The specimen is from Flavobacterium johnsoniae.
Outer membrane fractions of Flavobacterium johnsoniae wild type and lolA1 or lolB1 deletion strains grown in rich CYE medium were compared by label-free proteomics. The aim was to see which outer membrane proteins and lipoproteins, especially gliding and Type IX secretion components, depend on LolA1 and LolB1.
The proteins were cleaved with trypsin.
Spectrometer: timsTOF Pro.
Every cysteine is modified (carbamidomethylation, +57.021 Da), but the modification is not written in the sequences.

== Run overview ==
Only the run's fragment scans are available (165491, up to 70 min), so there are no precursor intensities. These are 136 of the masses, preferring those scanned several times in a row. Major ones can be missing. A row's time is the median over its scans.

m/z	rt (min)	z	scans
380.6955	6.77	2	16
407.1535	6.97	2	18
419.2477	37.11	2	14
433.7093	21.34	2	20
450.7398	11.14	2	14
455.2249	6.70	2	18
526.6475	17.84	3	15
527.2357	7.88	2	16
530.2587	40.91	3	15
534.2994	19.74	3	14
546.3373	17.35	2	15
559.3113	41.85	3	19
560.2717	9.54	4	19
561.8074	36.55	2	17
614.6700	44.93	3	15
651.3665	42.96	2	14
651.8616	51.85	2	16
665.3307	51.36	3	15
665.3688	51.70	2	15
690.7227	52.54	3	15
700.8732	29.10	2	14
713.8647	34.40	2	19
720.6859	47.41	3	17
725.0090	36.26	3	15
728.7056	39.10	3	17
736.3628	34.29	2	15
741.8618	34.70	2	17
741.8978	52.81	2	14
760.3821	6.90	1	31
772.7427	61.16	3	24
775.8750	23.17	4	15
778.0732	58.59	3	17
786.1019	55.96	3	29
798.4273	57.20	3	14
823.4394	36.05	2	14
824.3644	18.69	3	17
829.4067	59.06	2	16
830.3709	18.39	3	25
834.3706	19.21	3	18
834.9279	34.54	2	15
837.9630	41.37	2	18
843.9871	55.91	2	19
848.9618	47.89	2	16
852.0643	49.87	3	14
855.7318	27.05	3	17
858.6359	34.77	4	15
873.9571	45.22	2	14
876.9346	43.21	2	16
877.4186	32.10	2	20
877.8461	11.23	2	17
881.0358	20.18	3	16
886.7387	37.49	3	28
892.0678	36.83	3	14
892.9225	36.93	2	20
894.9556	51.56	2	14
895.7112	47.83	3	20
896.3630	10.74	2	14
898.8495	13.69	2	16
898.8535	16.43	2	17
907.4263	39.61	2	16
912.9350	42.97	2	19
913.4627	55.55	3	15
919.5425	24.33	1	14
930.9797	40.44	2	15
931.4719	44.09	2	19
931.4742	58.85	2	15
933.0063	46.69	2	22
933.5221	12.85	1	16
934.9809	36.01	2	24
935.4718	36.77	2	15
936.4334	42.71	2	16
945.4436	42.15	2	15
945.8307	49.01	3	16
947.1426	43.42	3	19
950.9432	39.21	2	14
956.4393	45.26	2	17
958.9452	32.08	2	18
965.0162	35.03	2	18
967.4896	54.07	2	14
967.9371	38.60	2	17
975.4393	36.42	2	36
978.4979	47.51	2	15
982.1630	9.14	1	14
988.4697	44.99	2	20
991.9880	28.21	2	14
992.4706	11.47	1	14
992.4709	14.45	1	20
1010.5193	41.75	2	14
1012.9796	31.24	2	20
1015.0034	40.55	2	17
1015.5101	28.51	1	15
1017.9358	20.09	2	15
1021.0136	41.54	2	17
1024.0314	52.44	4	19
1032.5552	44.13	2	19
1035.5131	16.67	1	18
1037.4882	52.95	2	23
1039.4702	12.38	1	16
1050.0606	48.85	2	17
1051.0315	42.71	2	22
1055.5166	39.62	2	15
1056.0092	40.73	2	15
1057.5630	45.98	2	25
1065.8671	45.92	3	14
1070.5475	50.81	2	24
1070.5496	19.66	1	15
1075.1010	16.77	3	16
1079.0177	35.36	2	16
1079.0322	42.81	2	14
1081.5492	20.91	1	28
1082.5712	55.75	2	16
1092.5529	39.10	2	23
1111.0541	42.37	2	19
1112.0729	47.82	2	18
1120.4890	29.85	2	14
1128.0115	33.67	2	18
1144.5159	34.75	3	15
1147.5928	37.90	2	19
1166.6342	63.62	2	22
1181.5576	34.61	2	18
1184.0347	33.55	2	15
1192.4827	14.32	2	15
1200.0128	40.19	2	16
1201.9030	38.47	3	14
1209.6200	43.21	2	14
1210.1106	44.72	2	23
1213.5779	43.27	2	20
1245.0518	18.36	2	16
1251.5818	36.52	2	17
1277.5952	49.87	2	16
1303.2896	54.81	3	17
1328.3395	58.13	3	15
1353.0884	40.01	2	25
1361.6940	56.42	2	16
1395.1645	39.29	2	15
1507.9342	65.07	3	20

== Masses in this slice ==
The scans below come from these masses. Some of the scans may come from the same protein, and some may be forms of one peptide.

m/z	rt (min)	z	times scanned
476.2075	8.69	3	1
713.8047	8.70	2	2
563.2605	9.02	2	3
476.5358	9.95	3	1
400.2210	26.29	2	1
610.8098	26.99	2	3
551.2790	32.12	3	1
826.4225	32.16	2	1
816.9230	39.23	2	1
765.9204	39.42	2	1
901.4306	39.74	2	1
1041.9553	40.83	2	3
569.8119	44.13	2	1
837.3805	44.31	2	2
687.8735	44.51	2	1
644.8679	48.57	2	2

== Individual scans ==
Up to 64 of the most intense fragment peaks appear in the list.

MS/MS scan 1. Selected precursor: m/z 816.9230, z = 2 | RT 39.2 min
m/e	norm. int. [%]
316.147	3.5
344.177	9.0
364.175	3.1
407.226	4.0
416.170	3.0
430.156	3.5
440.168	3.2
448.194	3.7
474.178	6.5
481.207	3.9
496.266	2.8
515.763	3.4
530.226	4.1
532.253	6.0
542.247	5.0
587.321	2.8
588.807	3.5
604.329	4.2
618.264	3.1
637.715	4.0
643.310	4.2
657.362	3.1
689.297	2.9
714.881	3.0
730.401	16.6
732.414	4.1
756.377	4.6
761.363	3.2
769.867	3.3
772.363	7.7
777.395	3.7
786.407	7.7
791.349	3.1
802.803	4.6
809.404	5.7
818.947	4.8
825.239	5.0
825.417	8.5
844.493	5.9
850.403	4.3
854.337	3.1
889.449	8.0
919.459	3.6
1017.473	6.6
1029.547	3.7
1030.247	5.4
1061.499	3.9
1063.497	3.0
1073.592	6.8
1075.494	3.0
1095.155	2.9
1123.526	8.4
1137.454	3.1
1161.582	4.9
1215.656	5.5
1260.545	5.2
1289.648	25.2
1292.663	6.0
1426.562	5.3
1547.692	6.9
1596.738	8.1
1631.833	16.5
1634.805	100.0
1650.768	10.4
Peak labels:
- y6, 730.401
- y9 +TEL, 1073.592
- y11 +SE, 1289.648
- b3 +TIE, 344.177
- b9, 1017.473
- b11 +QD, 1260.545
- b5-H2O, 542.247
Best candidate: TIESETELNQDLKL (fairly high, 90%)
From: DUF4230 domain-containing protein (SAMN05444388_11392, A0A1M5UCK7)

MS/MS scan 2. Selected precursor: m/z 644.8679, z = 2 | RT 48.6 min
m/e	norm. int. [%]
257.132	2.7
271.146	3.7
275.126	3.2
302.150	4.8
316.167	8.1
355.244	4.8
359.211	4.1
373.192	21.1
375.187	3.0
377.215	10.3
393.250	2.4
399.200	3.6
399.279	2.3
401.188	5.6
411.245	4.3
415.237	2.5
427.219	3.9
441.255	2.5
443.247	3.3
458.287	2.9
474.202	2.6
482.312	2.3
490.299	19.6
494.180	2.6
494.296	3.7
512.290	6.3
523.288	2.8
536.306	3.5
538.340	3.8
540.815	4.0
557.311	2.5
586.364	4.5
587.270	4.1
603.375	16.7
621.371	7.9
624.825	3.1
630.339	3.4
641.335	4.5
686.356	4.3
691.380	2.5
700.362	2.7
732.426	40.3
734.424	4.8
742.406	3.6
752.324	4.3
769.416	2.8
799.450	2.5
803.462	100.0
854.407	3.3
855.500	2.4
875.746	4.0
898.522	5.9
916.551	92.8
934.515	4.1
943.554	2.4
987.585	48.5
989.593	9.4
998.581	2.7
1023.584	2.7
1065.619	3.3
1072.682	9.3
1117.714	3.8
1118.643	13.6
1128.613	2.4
Peak labels:
- y3 +TTR, 377.215
- y4 +I, 490.299
- y5 +L, 603.375
- y6 +E, 732.426
- y7 +A, 803.462
- y8 +L, 916.551
- y9 +A, 987.585
- y9²⁺, 494.296
- b3 +VAM, 302.150
- b4 +A, 373.192
- b6 +LA, 557.311
- b7 +E, 686.356
- b8 +L, 799.450
- y5-NH3, 586.364
- int(MAL), 316.167
Best candidate: VAMALAELITTR (high, 99%)
From: von Willebrand factor type A domain-containing protein (SAMN05444388_10793, A0A1M5QP23)

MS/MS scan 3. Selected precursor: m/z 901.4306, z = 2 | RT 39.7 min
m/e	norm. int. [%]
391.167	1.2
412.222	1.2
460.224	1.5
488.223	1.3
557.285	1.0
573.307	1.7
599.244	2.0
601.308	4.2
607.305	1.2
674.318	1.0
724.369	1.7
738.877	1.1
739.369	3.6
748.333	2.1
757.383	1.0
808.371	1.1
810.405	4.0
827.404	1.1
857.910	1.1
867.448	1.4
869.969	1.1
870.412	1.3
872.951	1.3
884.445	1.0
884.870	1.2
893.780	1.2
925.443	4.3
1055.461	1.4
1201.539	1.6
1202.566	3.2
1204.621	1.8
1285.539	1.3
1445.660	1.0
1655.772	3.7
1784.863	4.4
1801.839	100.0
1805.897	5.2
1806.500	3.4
Peak labels:
- y6, 810.405
- y7 +D, 925.443
- y9 +FE, 1201.539
- y11 +MI, 1445.660
- b5, 488.223
- b6 +I, 601.308
- a5, 460.224
- a6, 573.307
- precursor, 1801.839
Best candidate: GLGEMIFEDYETNRK (fairly high, 90%)
From: von Willebrand factor type A domain-containing protein (SAMN05444388_10793, A0A1M5QP23)

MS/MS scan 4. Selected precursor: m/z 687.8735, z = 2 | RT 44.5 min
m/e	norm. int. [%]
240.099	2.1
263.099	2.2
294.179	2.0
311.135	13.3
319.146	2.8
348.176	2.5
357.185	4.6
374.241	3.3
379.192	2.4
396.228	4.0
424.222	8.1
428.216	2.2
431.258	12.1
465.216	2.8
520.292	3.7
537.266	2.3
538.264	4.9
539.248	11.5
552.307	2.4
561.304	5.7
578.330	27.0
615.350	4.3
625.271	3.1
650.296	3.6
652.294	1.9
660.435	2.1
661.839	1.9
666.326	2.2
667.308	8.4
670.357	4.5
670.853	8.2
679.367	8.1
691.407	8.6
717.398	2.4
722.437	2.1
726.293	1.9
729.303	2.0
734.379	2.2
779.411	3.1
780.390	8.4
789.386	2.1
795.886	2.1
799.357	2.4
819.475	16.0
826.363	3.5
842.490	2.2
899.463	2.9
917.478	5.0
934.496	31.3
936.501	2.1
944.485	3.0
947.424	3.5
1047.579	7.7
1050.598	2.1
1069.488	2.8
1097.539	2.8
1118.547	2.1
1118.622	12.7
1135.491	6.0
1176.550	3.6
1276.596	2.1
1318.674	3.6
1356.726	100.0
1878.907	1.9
Peak labels:
- y3 +NLK, 374.241
- y4 +G, 431.258
- y5 +F, 578.330
- y6 +I, 691.407
- y7 +Q, 819.475
- y8 +D, 934.496
- y9 +L, 1047.579
- y10 +A, 1118.622
- b8, 944.485
- y5-NH3, 561.304
- y8-NH3, 917.478
- b2-NH3, 240.099
- b3-NH3, 311.135
- b4-NH3, 424.222
- b5-H2O, 538.264
- b5-NH3, 539.248
- b6-H2O, 666.326
- b6-NH3, 667.308
- b7-H2O, 779.411
- b7-NH3, 780.390
- b10-H2O, 1097.539
- precursor-NH3²⁺, 679.367
- int(QALD), 428.216
Best candidate: QQALDQIFGNLK (high, 99%)
From: von Willebrand factor type A domain-containing protein (SAMN05444388_10793, A0A1M5QP23)

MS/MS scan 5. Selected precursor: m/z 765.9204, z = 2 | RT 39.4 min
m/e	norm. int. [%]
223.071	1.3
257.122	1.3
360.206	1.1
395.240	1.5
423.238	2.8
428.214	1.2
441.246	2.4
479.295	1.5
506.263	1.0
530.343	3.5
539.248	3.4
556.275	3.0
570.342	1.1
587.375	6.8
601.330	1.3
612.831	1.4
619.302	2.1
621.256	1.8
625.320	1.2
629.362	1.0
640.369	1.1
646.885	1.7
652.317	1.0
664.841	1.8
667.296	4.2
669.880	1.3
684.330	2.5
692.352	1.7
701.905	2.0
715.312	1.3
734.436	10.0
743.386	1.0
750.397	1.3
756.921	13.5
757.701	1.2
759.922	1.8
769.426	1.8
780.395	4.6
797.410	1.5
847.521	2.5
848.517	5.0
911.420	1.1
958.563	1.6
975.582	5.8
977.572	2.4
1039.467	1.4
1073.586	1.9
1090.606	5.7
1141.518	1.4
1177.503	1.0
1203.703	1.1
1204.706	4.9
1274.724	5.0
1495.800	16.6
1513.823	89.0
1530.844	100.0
Compared with scan 4, the neutral mass is about 156.09 Da heavier. Shifted by that mass: that scan's y3 to 530.343 (y4 here), y5 to 734.436 (y6 here), y7 to 975.582 (y8 here), y8 to 1090.606 (y9 here), y10 to 1274.724 (y11 here).
Peak labels:
- y4, 530.343
- y6 +FG, 734.436
- y7 +I, 847.521
- y8 +Q, 975.582
- y9 +D, 1090.606
- y10 +L, 1203.703
- y11 +A, 1274.724
- y12²⁺ +Q, 701.905
- b2 +QQ, 257.122
- b4 +AL, 441.246
- b5 +D, 556.275
- b6 +Q, 684.330
- b7 +I, 797.410
- y5-NH3, 570.342
- y8-NH3, 958.563
- y9-NH3, 1073.586
- y11-NH3²⁺, 629.362
- b4-H2O, 423.238
- b5-NH3, 539.248
- b6-NH3, 667.296
- b7-NH3, 780.395
- a7, 769.426
- precursor-H2O²⁺, 756.921
- precursor, 1530.844
- int(QALD), 428.214
Best candidate: QQALDQIFGNLKR (high, 99%)
From: von Willebrand factor type A domain-containing protein (SAMN05444388_10793, A0A1M5QP23)

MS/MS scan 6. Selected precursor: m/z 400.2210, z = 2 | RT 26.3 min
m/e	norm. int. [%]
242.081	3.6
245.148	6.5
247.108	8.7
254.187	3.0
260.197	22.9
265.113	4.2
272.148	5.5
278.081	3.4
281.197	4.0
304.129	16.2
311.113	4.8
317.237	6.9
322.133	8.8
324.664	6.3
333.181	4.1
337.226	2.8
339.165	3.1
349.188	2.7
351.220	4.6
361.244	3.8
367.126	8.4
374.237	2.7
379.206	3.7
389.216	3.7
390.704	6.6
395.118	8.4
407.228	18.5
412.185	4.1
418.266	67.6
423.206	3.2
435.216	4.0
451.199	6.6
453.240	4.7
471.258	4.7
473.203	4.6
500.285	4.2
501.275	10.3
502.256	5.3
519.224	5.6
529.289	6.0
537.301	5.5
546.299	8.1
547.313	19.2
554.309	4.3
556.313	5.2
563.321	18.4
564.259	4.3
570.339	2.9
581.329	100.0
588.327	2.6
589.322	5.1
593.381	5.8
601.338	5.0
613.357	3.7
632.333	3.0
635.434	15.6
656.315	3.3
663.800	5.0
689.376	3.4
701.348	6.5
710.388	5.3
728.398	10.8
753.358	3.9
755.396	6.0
Peak labels:
- y2 +LK, 260.197
- y4 +TG, 418.266
- y5 +Y, 581.329
- y6 +F, 728.398
- y5-H2O, 563.321
- y6-H2O, 710.388
- int(FYT), 412.185
Best candidate: AFYTGLK (fairly high, 95%)
From: von Willebrand factor type A domain-containing protein (SAMN05444388_10793, A0A1M5QP23)

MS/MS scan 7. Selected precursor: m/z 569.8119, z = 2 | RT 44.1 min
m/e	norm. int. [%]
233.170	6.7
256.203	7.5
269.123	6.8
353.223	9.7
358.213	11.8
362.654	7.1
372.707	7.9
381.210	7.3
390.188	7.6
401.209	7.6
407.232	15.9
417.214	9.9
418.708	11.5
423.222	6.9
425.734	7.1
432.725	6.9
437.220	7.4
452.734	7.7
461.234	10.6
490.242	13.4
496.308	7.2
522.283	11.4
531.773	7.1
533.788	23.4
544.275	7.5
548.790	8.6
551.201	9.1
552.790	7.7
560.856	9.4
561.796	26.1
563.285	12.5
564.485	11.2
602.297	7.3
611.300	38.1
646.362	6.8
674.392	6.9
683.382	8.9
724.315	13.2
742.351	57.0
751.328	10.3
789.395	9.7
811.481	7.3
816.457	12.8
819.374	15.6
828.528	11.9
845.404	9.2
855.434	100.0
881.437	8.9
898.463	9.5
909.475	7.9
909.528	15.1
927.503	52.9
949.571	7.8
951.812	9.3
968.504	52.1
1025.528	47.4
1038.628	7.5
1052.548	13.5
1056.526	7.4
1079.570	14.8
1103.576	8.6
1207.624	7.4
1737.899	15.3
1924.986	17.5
Peak labels:
- y3 +FEK, 423.222
- y5 +TS, 611.300
- y6 +M, 742.351
- y7 +L, 855.434
- y8 +L, 968.504
- y9 +G, 1025.528
- a3, 256.203
- int(LLM), 358.213
Best candidate: LGLLMTSFEK (high, 99%)
From: Unsaturated rhamnogalacturonyl hydrolase (SAMN05444388_1076, A0A1M5QFF5)

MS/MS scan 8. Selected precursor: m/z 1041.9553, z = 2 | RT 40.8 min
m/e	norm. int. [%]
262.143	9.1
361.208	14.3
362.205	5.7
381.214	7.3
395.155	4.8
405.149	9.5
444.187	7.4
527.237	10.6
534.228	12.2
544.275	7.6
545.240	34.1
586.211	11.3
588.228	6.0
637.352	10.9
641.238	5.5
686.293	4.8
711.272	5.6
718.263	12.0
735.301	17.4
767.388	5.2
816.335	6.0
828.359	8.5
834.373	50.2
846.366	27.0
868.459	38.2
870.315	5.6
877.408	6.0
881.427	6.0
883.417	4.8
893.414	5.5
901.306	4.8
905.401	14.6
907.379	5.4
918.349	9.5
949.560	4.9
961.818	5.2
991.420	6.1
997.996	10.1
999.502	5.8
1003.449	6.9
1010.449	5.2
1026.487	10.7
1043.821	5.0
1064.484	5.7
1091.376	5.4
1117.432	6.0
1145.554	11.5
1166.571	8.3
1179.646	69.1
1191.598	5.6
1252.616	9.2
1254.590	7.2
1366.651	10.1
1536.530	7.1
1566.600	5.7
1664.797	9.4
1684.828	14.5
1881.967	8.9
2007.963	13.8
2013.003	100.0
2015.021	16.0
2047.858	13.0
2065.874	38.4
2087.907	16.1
Peak labels:
- y2 +DK, 262.143
- y3 +V, 361.208
- y5 +YI, 637.352
- y7 +DE, 881.427
- y11, 1252.616
- y12 +N, 1366.651
- b5, 586.211
- b8-NH3, 901.306
Best candidate: DGSYYMNSNGLDEYIVDK (fairly high, 90%)
From: von Willebrand factor type A domain-containing protein (SAMN05444388_10793, A0A1M5QP23)

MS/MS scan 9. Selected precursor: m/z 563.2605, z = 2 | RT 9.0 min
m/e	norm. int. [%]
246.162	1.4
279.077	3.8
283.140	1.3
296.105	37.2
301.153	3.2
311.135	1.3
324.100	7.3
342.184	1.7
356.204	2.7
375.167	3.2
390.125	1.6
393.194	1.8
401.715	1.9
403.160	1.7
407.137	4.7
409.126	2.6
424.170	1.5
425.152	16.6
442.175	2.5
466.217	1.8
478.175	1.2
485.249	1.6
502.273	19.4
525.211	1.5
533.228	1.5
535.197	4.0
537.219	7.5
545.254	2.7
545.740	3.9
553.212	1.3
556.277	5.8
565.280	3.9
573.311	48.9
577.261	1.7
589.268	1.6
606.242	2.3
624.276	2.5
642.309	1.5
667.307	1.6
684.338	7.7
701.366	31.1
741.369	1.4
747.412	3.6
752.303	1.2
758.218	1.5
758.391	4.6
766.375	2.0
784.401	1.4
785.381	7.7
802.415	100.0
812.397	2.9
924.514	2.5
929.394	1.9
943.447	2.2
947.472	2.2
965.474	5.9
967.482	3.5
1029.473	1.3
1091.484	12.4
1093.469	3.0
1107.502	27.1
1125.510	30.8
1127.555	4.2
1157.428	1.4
Peak labels:
- y4, 502.273
- y5 +A, 573.311
- y6 +Q, 701.366
- y7 +T, 802.415
- y7²⁺, 401.715
- y8 +Y, 965.474
- b2 +CY, 324.100
- b3 +T, 425.152
- b4 +Q, 553.212
- b6 +AQ, 752.303
- y3-H2O, 356.204
- y4-NH3, 485.249
- y5-NH3, 556.277
- y6-NH3, 684.338
- y7-H2O, 784.401
- y7-NH3, 785.381
- y7-NH3²⁺, 393.194
- y8-H2O, 947.472
- b3-H2O, 407.137
- b4-H2O, 535.197
- b5-H2O, 606.242
- a2, 296.105
- a4, 525.211
- precursor, 1125.510
- int(TQA-H2O), 283.140
- int(TQA), 301.153
Best candidate: CYTQAQQAR (high, 99%)
From: von Willebrand factor type A domain-containing protein (SAMN05444388_10793, A0A1M5QP23)

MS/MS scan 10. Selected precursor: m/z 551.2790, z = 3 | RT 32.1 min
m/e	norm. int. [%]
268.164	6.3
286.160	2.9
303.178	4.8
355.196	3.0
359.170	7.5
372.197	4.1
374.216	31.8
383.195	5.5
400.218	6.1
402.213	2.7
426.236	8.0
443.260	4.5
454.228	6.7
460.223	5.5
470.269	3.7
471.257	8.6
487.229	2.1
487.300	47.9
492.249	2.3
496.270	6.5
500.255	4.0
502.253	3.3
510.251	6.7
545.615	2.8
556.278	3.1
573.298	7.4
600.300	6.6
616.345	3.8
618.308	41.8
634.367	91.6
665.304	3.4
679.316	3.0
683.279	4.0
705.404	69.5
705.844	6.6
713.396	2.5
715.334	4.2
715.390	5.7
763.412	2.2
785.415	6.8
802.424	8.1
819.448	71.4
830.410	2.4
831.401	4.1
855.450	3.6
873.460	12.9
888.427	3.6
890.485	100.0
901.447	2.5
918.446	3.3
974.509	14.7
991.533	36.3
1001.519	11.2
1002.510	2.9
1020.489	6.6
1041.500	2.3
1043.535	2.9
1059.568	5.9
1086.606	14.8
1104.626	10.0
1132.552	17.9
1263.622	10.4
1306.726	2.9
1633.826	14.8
Peak labels:
- y5, 618.308
- y7²⁺ +GK, 402.213
- y8 +D, 918.446
- y9²⁺ +T, 510.251
- y11 +MI, 1263.622
- y12²⁺ +F, 705.844
- y5-H2O, 600.300
- y7-H2O, 785.415
- b3-NH3, 372.197
- b4-H2O, 502.253
- b7-H2O, 831.401
- b8-H2O, 888.427
Best candidate: QIFMITDGKPSCVR (fairly high, 90%)
From: von Willebrand factor type A domain-containing protein (SAMN05444388_10793, A0A1M5QP23)

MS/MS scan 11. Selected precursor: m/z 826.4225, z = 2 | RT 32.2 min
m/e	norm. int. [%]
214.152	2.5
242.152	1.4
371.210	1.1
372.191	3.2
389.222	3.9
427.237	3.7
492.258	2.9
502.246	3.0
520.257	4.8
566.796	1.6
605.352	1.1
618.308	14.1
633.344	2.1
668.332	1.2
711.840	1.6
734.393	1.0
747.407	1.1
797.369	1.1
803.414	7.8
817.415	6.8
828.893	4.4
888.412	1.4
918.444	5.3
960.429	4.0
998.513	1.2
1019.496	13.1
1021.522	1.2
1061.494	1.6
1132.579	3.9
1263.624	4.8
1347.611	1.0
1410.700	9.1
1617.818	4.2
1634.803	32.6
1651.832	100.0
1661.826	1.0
Same neutral mass as scan 10, at another charge and at about the same time. Recurring here: that scan's y5, y8 and y11.
Peak labels:
- y5, 618.308
- y7 +GK, 803.414
- y8 +D, 918.444
- y9 +T, 1019.496
- y10 +I, 1132.579
- y10²⁺, 566.796
- y11 +M, 1263.624
- y12 +F, 1410.700
- b2 +QI, 242.152
- b3 +F, 389.222
- b4 +M, 520.257
- b5 +I, 633.344
- b6 +T, 734.393
- b3-H2O, 371.210
- b3-NH3, 372.191
- b4-H2O, 502.246
- b8-H2O, 888.412
- a2, 214.152
- a5, 605.352
- precursor-H2O²⁺, 817.415
- precursor, 1651.832
Best candidate: QIFMITDGKPSCVR (high, 99%)
From: von Willebrand factor type A domain-containing protein (SAMN05444388_10793, A0A1M5QP23)

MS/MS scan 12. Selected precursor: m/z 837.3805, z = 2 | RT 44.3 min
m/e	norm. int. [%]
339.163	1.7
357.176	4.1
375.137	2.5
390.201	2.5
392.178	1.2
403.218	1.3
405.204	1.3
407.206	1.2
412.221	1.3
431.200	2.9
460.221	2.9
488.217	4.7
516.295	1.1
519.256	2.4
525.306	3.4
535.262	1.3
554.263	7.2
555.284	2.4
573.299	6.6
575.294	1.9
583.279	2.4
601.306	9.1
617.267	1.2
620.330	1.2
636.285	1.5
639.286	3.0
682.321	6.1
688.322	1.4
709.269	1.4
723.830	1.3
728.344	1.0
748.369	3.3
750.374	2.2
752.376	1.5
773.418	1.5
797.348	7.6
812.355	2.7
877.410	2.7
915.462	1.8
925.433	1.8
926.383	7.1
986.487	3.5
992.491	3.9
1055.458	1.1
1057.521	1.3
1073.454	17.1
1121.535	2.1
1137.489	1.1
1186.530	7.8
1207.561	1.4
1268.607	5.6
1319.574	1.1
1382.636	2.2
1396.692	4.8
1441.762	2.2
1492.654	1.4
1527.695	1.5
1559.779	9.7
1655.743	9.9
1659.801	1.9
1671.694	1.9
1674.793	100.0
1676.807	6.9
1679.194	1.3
Compared with scan 3, the neutral mass is about 128.10 Da lighter. The peaks in common include that scan's b5 and b6. Shifted by that mass: scan 3's y6 to 682.321 (y5 here), y7 to 797.348 (y6 here), y9 to 1073.454 (y8 here).
Peak labels:
- y4, 519.256
- y5 +Y, 682.321
- y6 +D, 797.348
- y7 +E, 926.383
- y8 +F, 1073.454
- y9 +I, 1186.530
- b4, 357.176
- b5 +M, 488.217
- b6 +I, 601.306
- b7 +F, 748.369
- b8 +E, 877.410
- b4-H2O, 339.163
- b10-H2O, 1137.489
- a5, 460.221
- int(IFE), 390.201
Best candidate: GLGEMIFEDYETNR (high, 99%)
From: von Willebrand factor type A domain-containing protein (SAMN05444388_10793, A0A1M5QP23)
Probable co-eluting peptide: DYKFEELMEITEK, 2+, precursor 837.90. Ions: b4 554.263, y6 750.374, b7 925.433, y8 992.491, y9 1121.535, y10 1268.607

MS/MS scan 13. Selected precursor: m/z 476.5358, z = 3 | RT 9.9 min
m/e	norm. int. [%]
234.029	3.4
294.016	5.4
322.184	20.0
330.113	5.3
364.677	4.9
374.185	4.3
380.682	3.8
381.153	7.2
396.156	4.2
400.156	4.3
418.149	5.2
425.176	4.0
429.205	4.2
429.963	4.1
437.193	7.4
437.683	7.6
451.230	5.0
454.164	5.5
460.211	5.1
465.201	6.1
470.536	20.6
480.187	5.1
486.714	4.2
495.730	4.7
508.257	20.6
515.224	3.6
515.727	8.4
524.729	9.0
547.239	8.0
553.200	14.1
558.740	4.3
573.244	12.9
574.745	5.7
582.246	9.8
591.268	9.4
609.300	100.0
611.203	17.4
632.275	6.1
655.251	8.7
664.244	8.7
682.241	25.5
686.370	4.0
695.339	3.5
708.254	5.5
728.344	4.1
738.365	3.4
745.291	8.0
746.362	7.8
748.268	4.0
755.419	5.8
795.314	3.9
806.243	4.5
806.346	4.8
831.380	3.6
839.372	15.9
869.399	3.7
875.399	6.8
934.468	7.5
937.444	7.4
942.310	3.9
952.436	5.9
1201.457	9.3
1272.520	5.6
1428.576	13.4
Peak labels:
- y2 +FR, 322.184
- y3 +E, 451.230
- y4 +G, 508.257
- y5 +T, 609.300
- y6 +H, 746.362
- y7 +E, 875.399
- b4, 381.153
- b6 +GD, 553.200
- b7 +E, 682.241
- y6-H2O, 728.344
- y6-H2O²⁺, 364.677
- y7-H2O²⁺, 429.205
- y8-H2O²⁺, 486.714
- y9-H2O²⁺, 515.224
- y12-H2O, 1272.520
- b10-H2O²⁺, 480.187
- precursor-H2O³⁺, 470.536
- int(EHTG), 425.176
Best candidate: HAGN(+0.98)GDEHTGEFR (fairly high, 90%)
From: von Willebrand factor type A domain-containing protein (SAMN05444388_10793, A0A1M5QP23)

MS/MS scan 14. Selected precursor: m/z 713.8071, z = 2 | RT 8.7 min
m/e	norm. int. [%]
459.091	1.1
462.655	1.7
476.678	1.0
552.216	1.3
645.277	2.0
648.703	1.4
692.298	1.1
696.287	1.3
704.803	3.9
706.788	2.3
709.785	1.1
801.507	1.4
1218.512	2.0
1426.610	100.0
Peak labels:
- y11, 1218.512
- y12²⁺ +A, 645.277
- b6, 552.216
- precursor-H2O²⁺, 704.803
- precursor, 1426.610
Best candidate: HAGNGDEHTGEFR (fairly high, 90%)
From: von Willebrand factor type A domain-containing protein (SAMN05444388_10793, A0A1M5QP23)

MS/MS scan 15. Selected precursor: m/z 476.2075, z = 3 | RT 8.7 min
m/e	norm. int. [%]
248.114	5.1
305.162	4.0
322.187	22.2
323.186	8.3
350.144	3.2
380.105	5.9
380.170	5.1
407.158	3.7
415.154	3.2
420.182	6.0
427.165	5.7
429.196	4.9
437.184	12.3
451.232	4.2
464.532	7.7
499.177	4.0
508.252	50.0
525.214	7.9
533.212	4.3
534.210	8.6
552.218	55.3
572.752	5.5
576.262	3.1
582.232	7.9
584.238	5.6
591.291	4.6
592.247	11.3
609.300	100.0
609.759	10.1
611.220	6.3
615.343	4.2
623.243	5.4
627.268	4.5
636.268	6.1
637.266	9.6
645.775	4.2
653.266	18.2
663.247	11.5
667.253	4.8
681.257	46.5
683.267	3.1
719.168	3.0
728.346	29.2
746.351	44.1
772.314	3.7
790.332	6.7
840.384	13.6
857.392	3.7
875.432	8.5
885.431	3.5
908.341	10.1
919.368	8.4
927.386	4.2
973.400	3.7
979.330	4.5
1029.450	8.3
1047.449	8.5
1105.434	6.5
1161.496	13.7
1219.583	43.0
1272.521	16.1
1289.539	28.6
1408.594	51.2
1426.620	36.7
Relative to scan 13, the neutral mass is about 0.98 Da lighter. Recurring here: scan 13's y2, y3, y4, y5 and y6. Shifted by that mass: that scan's b4 to 380.170, b6 to 552.218, b7 to 681.257.
Peak labels:
- y2 +FR, 322.187
- y3 +E, 451.232
- y4 +G, 508.252
- y5 +T, 609.300
- y6 +H, 746.351
- y9 +GDE, 1047.449
- y10 +N, 1161.496
- y11²⁺ +G, 609.759
- y12 +A, 1289.539
- b4, 380.170
- b5 +G, 437.184
- b6 +D, 552.218
- b7 +E, 681.257
- b9 +HT, 919.368
- b11 +GE, 1105.434
- y2-NH3, 305.162
- y5-H2O, 591.291
- y6-H2O, 728.346
- y7-H2O, 857.392
- y7-H2O²⁺, 429.196
- y8-NH3, 973.400
- y9-H2O, 1029.450
- y12-NH3, 1272.521
- y12-H2O²⁺, 636.268
- b3-H2O, 248.114
- b6-H2O, 534.210
- b7-H2O, 663.247
- a7, 653.266
- precursor, 1426.620
Best candidate: HAGNGDEHTGEFR (high, 99%)
From: von Willebrand factor type A domain-containing protein (SAMN05444388_10793, A0A1M5QP23)

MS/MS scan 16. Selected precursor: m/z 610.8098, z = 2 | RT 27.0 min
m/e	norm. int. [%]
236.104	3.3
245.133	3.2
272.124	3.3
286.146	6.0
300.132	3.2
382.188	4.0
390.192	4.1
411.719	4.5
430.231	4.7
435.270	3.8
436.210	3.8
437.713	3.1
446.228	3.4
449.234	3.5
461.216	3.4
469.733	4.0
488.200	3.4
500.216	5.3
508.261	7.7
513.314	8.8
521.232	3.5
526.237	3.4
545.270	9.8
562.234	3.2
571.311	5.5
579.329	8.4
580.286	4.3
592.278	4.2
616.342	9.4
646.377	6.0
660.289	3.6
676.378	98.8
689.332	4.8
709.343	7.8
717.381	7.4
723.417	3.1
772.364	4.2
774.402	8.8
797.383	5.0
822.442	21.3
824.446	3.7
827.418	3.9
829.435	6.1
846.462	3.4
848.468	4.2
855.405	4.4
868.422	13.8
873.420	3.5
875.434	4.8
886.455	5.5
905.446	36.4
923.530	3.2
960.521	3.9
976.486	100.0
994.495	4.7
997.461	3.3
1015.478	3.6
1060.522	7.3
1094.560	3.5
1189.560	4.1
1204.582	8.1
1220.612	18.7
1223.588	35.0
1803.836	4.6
Peak labels:
- y4, 579.329
- y5 +P, 676.378
- y7 +ND, 905.446
- y8 +A, 976.486
- b2 +MI, 245.133
- y2-NH3, 286.146
- precursor, 1220.612
Best candidate: MIANDPYLQR (low, 50%)
From: von Willebrand factor type A domain-containing protein (SAMN05444388_10793, A0A1M5QP23), if the peptide is right

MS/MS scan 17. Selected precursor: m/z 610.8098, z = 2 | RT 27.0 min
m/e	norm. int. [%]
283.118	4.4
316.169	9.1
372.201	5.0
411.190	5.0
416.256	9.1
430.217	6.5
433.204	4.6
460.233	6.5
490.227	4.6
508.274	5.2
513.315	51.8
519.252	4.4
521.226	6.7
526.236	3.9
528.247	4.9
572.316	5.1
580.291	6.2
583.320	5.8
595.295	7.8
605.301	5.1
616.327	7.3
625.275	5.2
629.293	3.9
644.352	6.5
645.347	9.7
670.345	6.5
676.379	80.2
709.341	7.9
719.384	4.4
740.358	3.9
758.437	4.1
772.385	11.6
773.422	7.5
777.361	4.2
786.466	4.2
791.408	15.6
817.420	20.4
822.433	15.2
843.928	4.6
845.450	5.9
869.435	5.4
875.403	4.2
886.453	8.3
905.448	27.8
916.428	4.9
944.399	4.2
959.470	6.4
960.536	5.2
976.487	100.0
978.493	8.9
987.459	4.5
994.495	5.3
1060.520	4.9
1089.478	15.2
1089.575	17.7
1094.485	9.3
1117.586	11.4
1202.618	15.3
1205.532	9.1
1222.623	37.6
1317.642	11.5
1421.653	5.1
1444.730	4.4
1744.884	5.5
Peak labels:
- y3 +LQR, 416.256
- y5 +PY, 676.379
- y6 +D, 791.408
- y7 +N, 905.448
- y8 +A, 976.487
- y9 +I, 1089.575
- b3 +MIA, 316.169
- b4 +N, 430.217
- y8-NH3, 959.470
- b6-NH3, 625.275
Best candidate: MIANDPYLQR (high, 98%)
From: von Willebrand factor type A domain-containing protein (SAMN05444388_10793, A0A1M5QP23)

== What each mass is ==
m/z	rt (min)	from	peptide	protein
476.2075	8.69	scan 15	HAGNGDEHTGEFR	von Willebrand factor type A domain-containing protein (A0A1M5QP23)
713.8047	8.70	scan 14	HAGNGDEHTGEFR	von Willebrand factor type A domain-containing protein (A0A1M5QP23)
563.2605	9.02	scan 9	CYTQAQQAR	von Willebrand factor type A domain-containing protein (A0A1M5QP23)
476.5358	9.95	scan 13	HAGN(+0.98)GDEHTGEFR	von Willebrand factor type A domain-containing protein (A0A1M5QP23)
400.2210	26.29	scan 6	AFYTGLK	von Willebrand factor type A domain-containing protein (A0A1M5QP23)
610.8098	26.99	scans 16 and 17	MIANDPYLQR	von Willebrand factor type A domain-containing protein (A0A1M5QP23)
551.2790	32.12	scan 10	QIFMITDGKPSCVR	von Willebrand factor type A domain-containing protein (A0A1M5QP23)
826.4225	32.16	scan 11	QIFMITDGKPSCVR	von Willebrand factor type A domain-containing protein (A0A1M5QP23)
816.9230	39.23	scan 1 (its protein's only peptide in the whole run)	TIESETELNQDLKL	DUF4230 domain-containing protein (A0A1M5UCK7) (rests on one peptide)
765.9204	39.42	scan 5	QQALDQIFGNLKR	von Willebrand factor type A domain-containing protein (A0A1M5QP23)
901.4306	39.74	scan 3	GLGEMIFEDYETNRK	von Willebrand factor type A domain-containing protein (A0A1M5QP23)
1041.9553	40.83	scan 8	DGSYYMNSNGLDEYIVDK	von Willebrand factor type A domain-containing protein (A0A1M5QP23)
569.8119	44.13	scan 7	LGLLMTSFEK	Unsaturated rhamnogalacturonyl hydrolase (A0A1M5QFF5)
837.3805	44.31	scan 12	GLGEMIFEDYETNR	von Willebrand factor type A domain-containing protein (A0A1M5QP23)
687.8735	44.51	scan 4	QQALDQIFGNLK	von Willebrand factor type A domain-containing protein (A0A1M5QP23)
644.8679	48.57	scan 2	VAMALAELITTR	von Willebrand factor type A domain-containing protein (A0A1M5QP23)

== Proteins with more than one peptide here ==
- Scans 2, 3, 4, 5, 6, 8, 9, 10, 11, 12, 13, 14, 15 and 17: 11 peptides of von Willebrand factor type A domain-containing protein (SAMN05444388_10793, A0A1M5QP23). These scans cover residues 100-112, 122-134, 207-218, 273-286, 289-315, 325-334 and 347-368 of its 372 residues. Scan 16 may belong here too.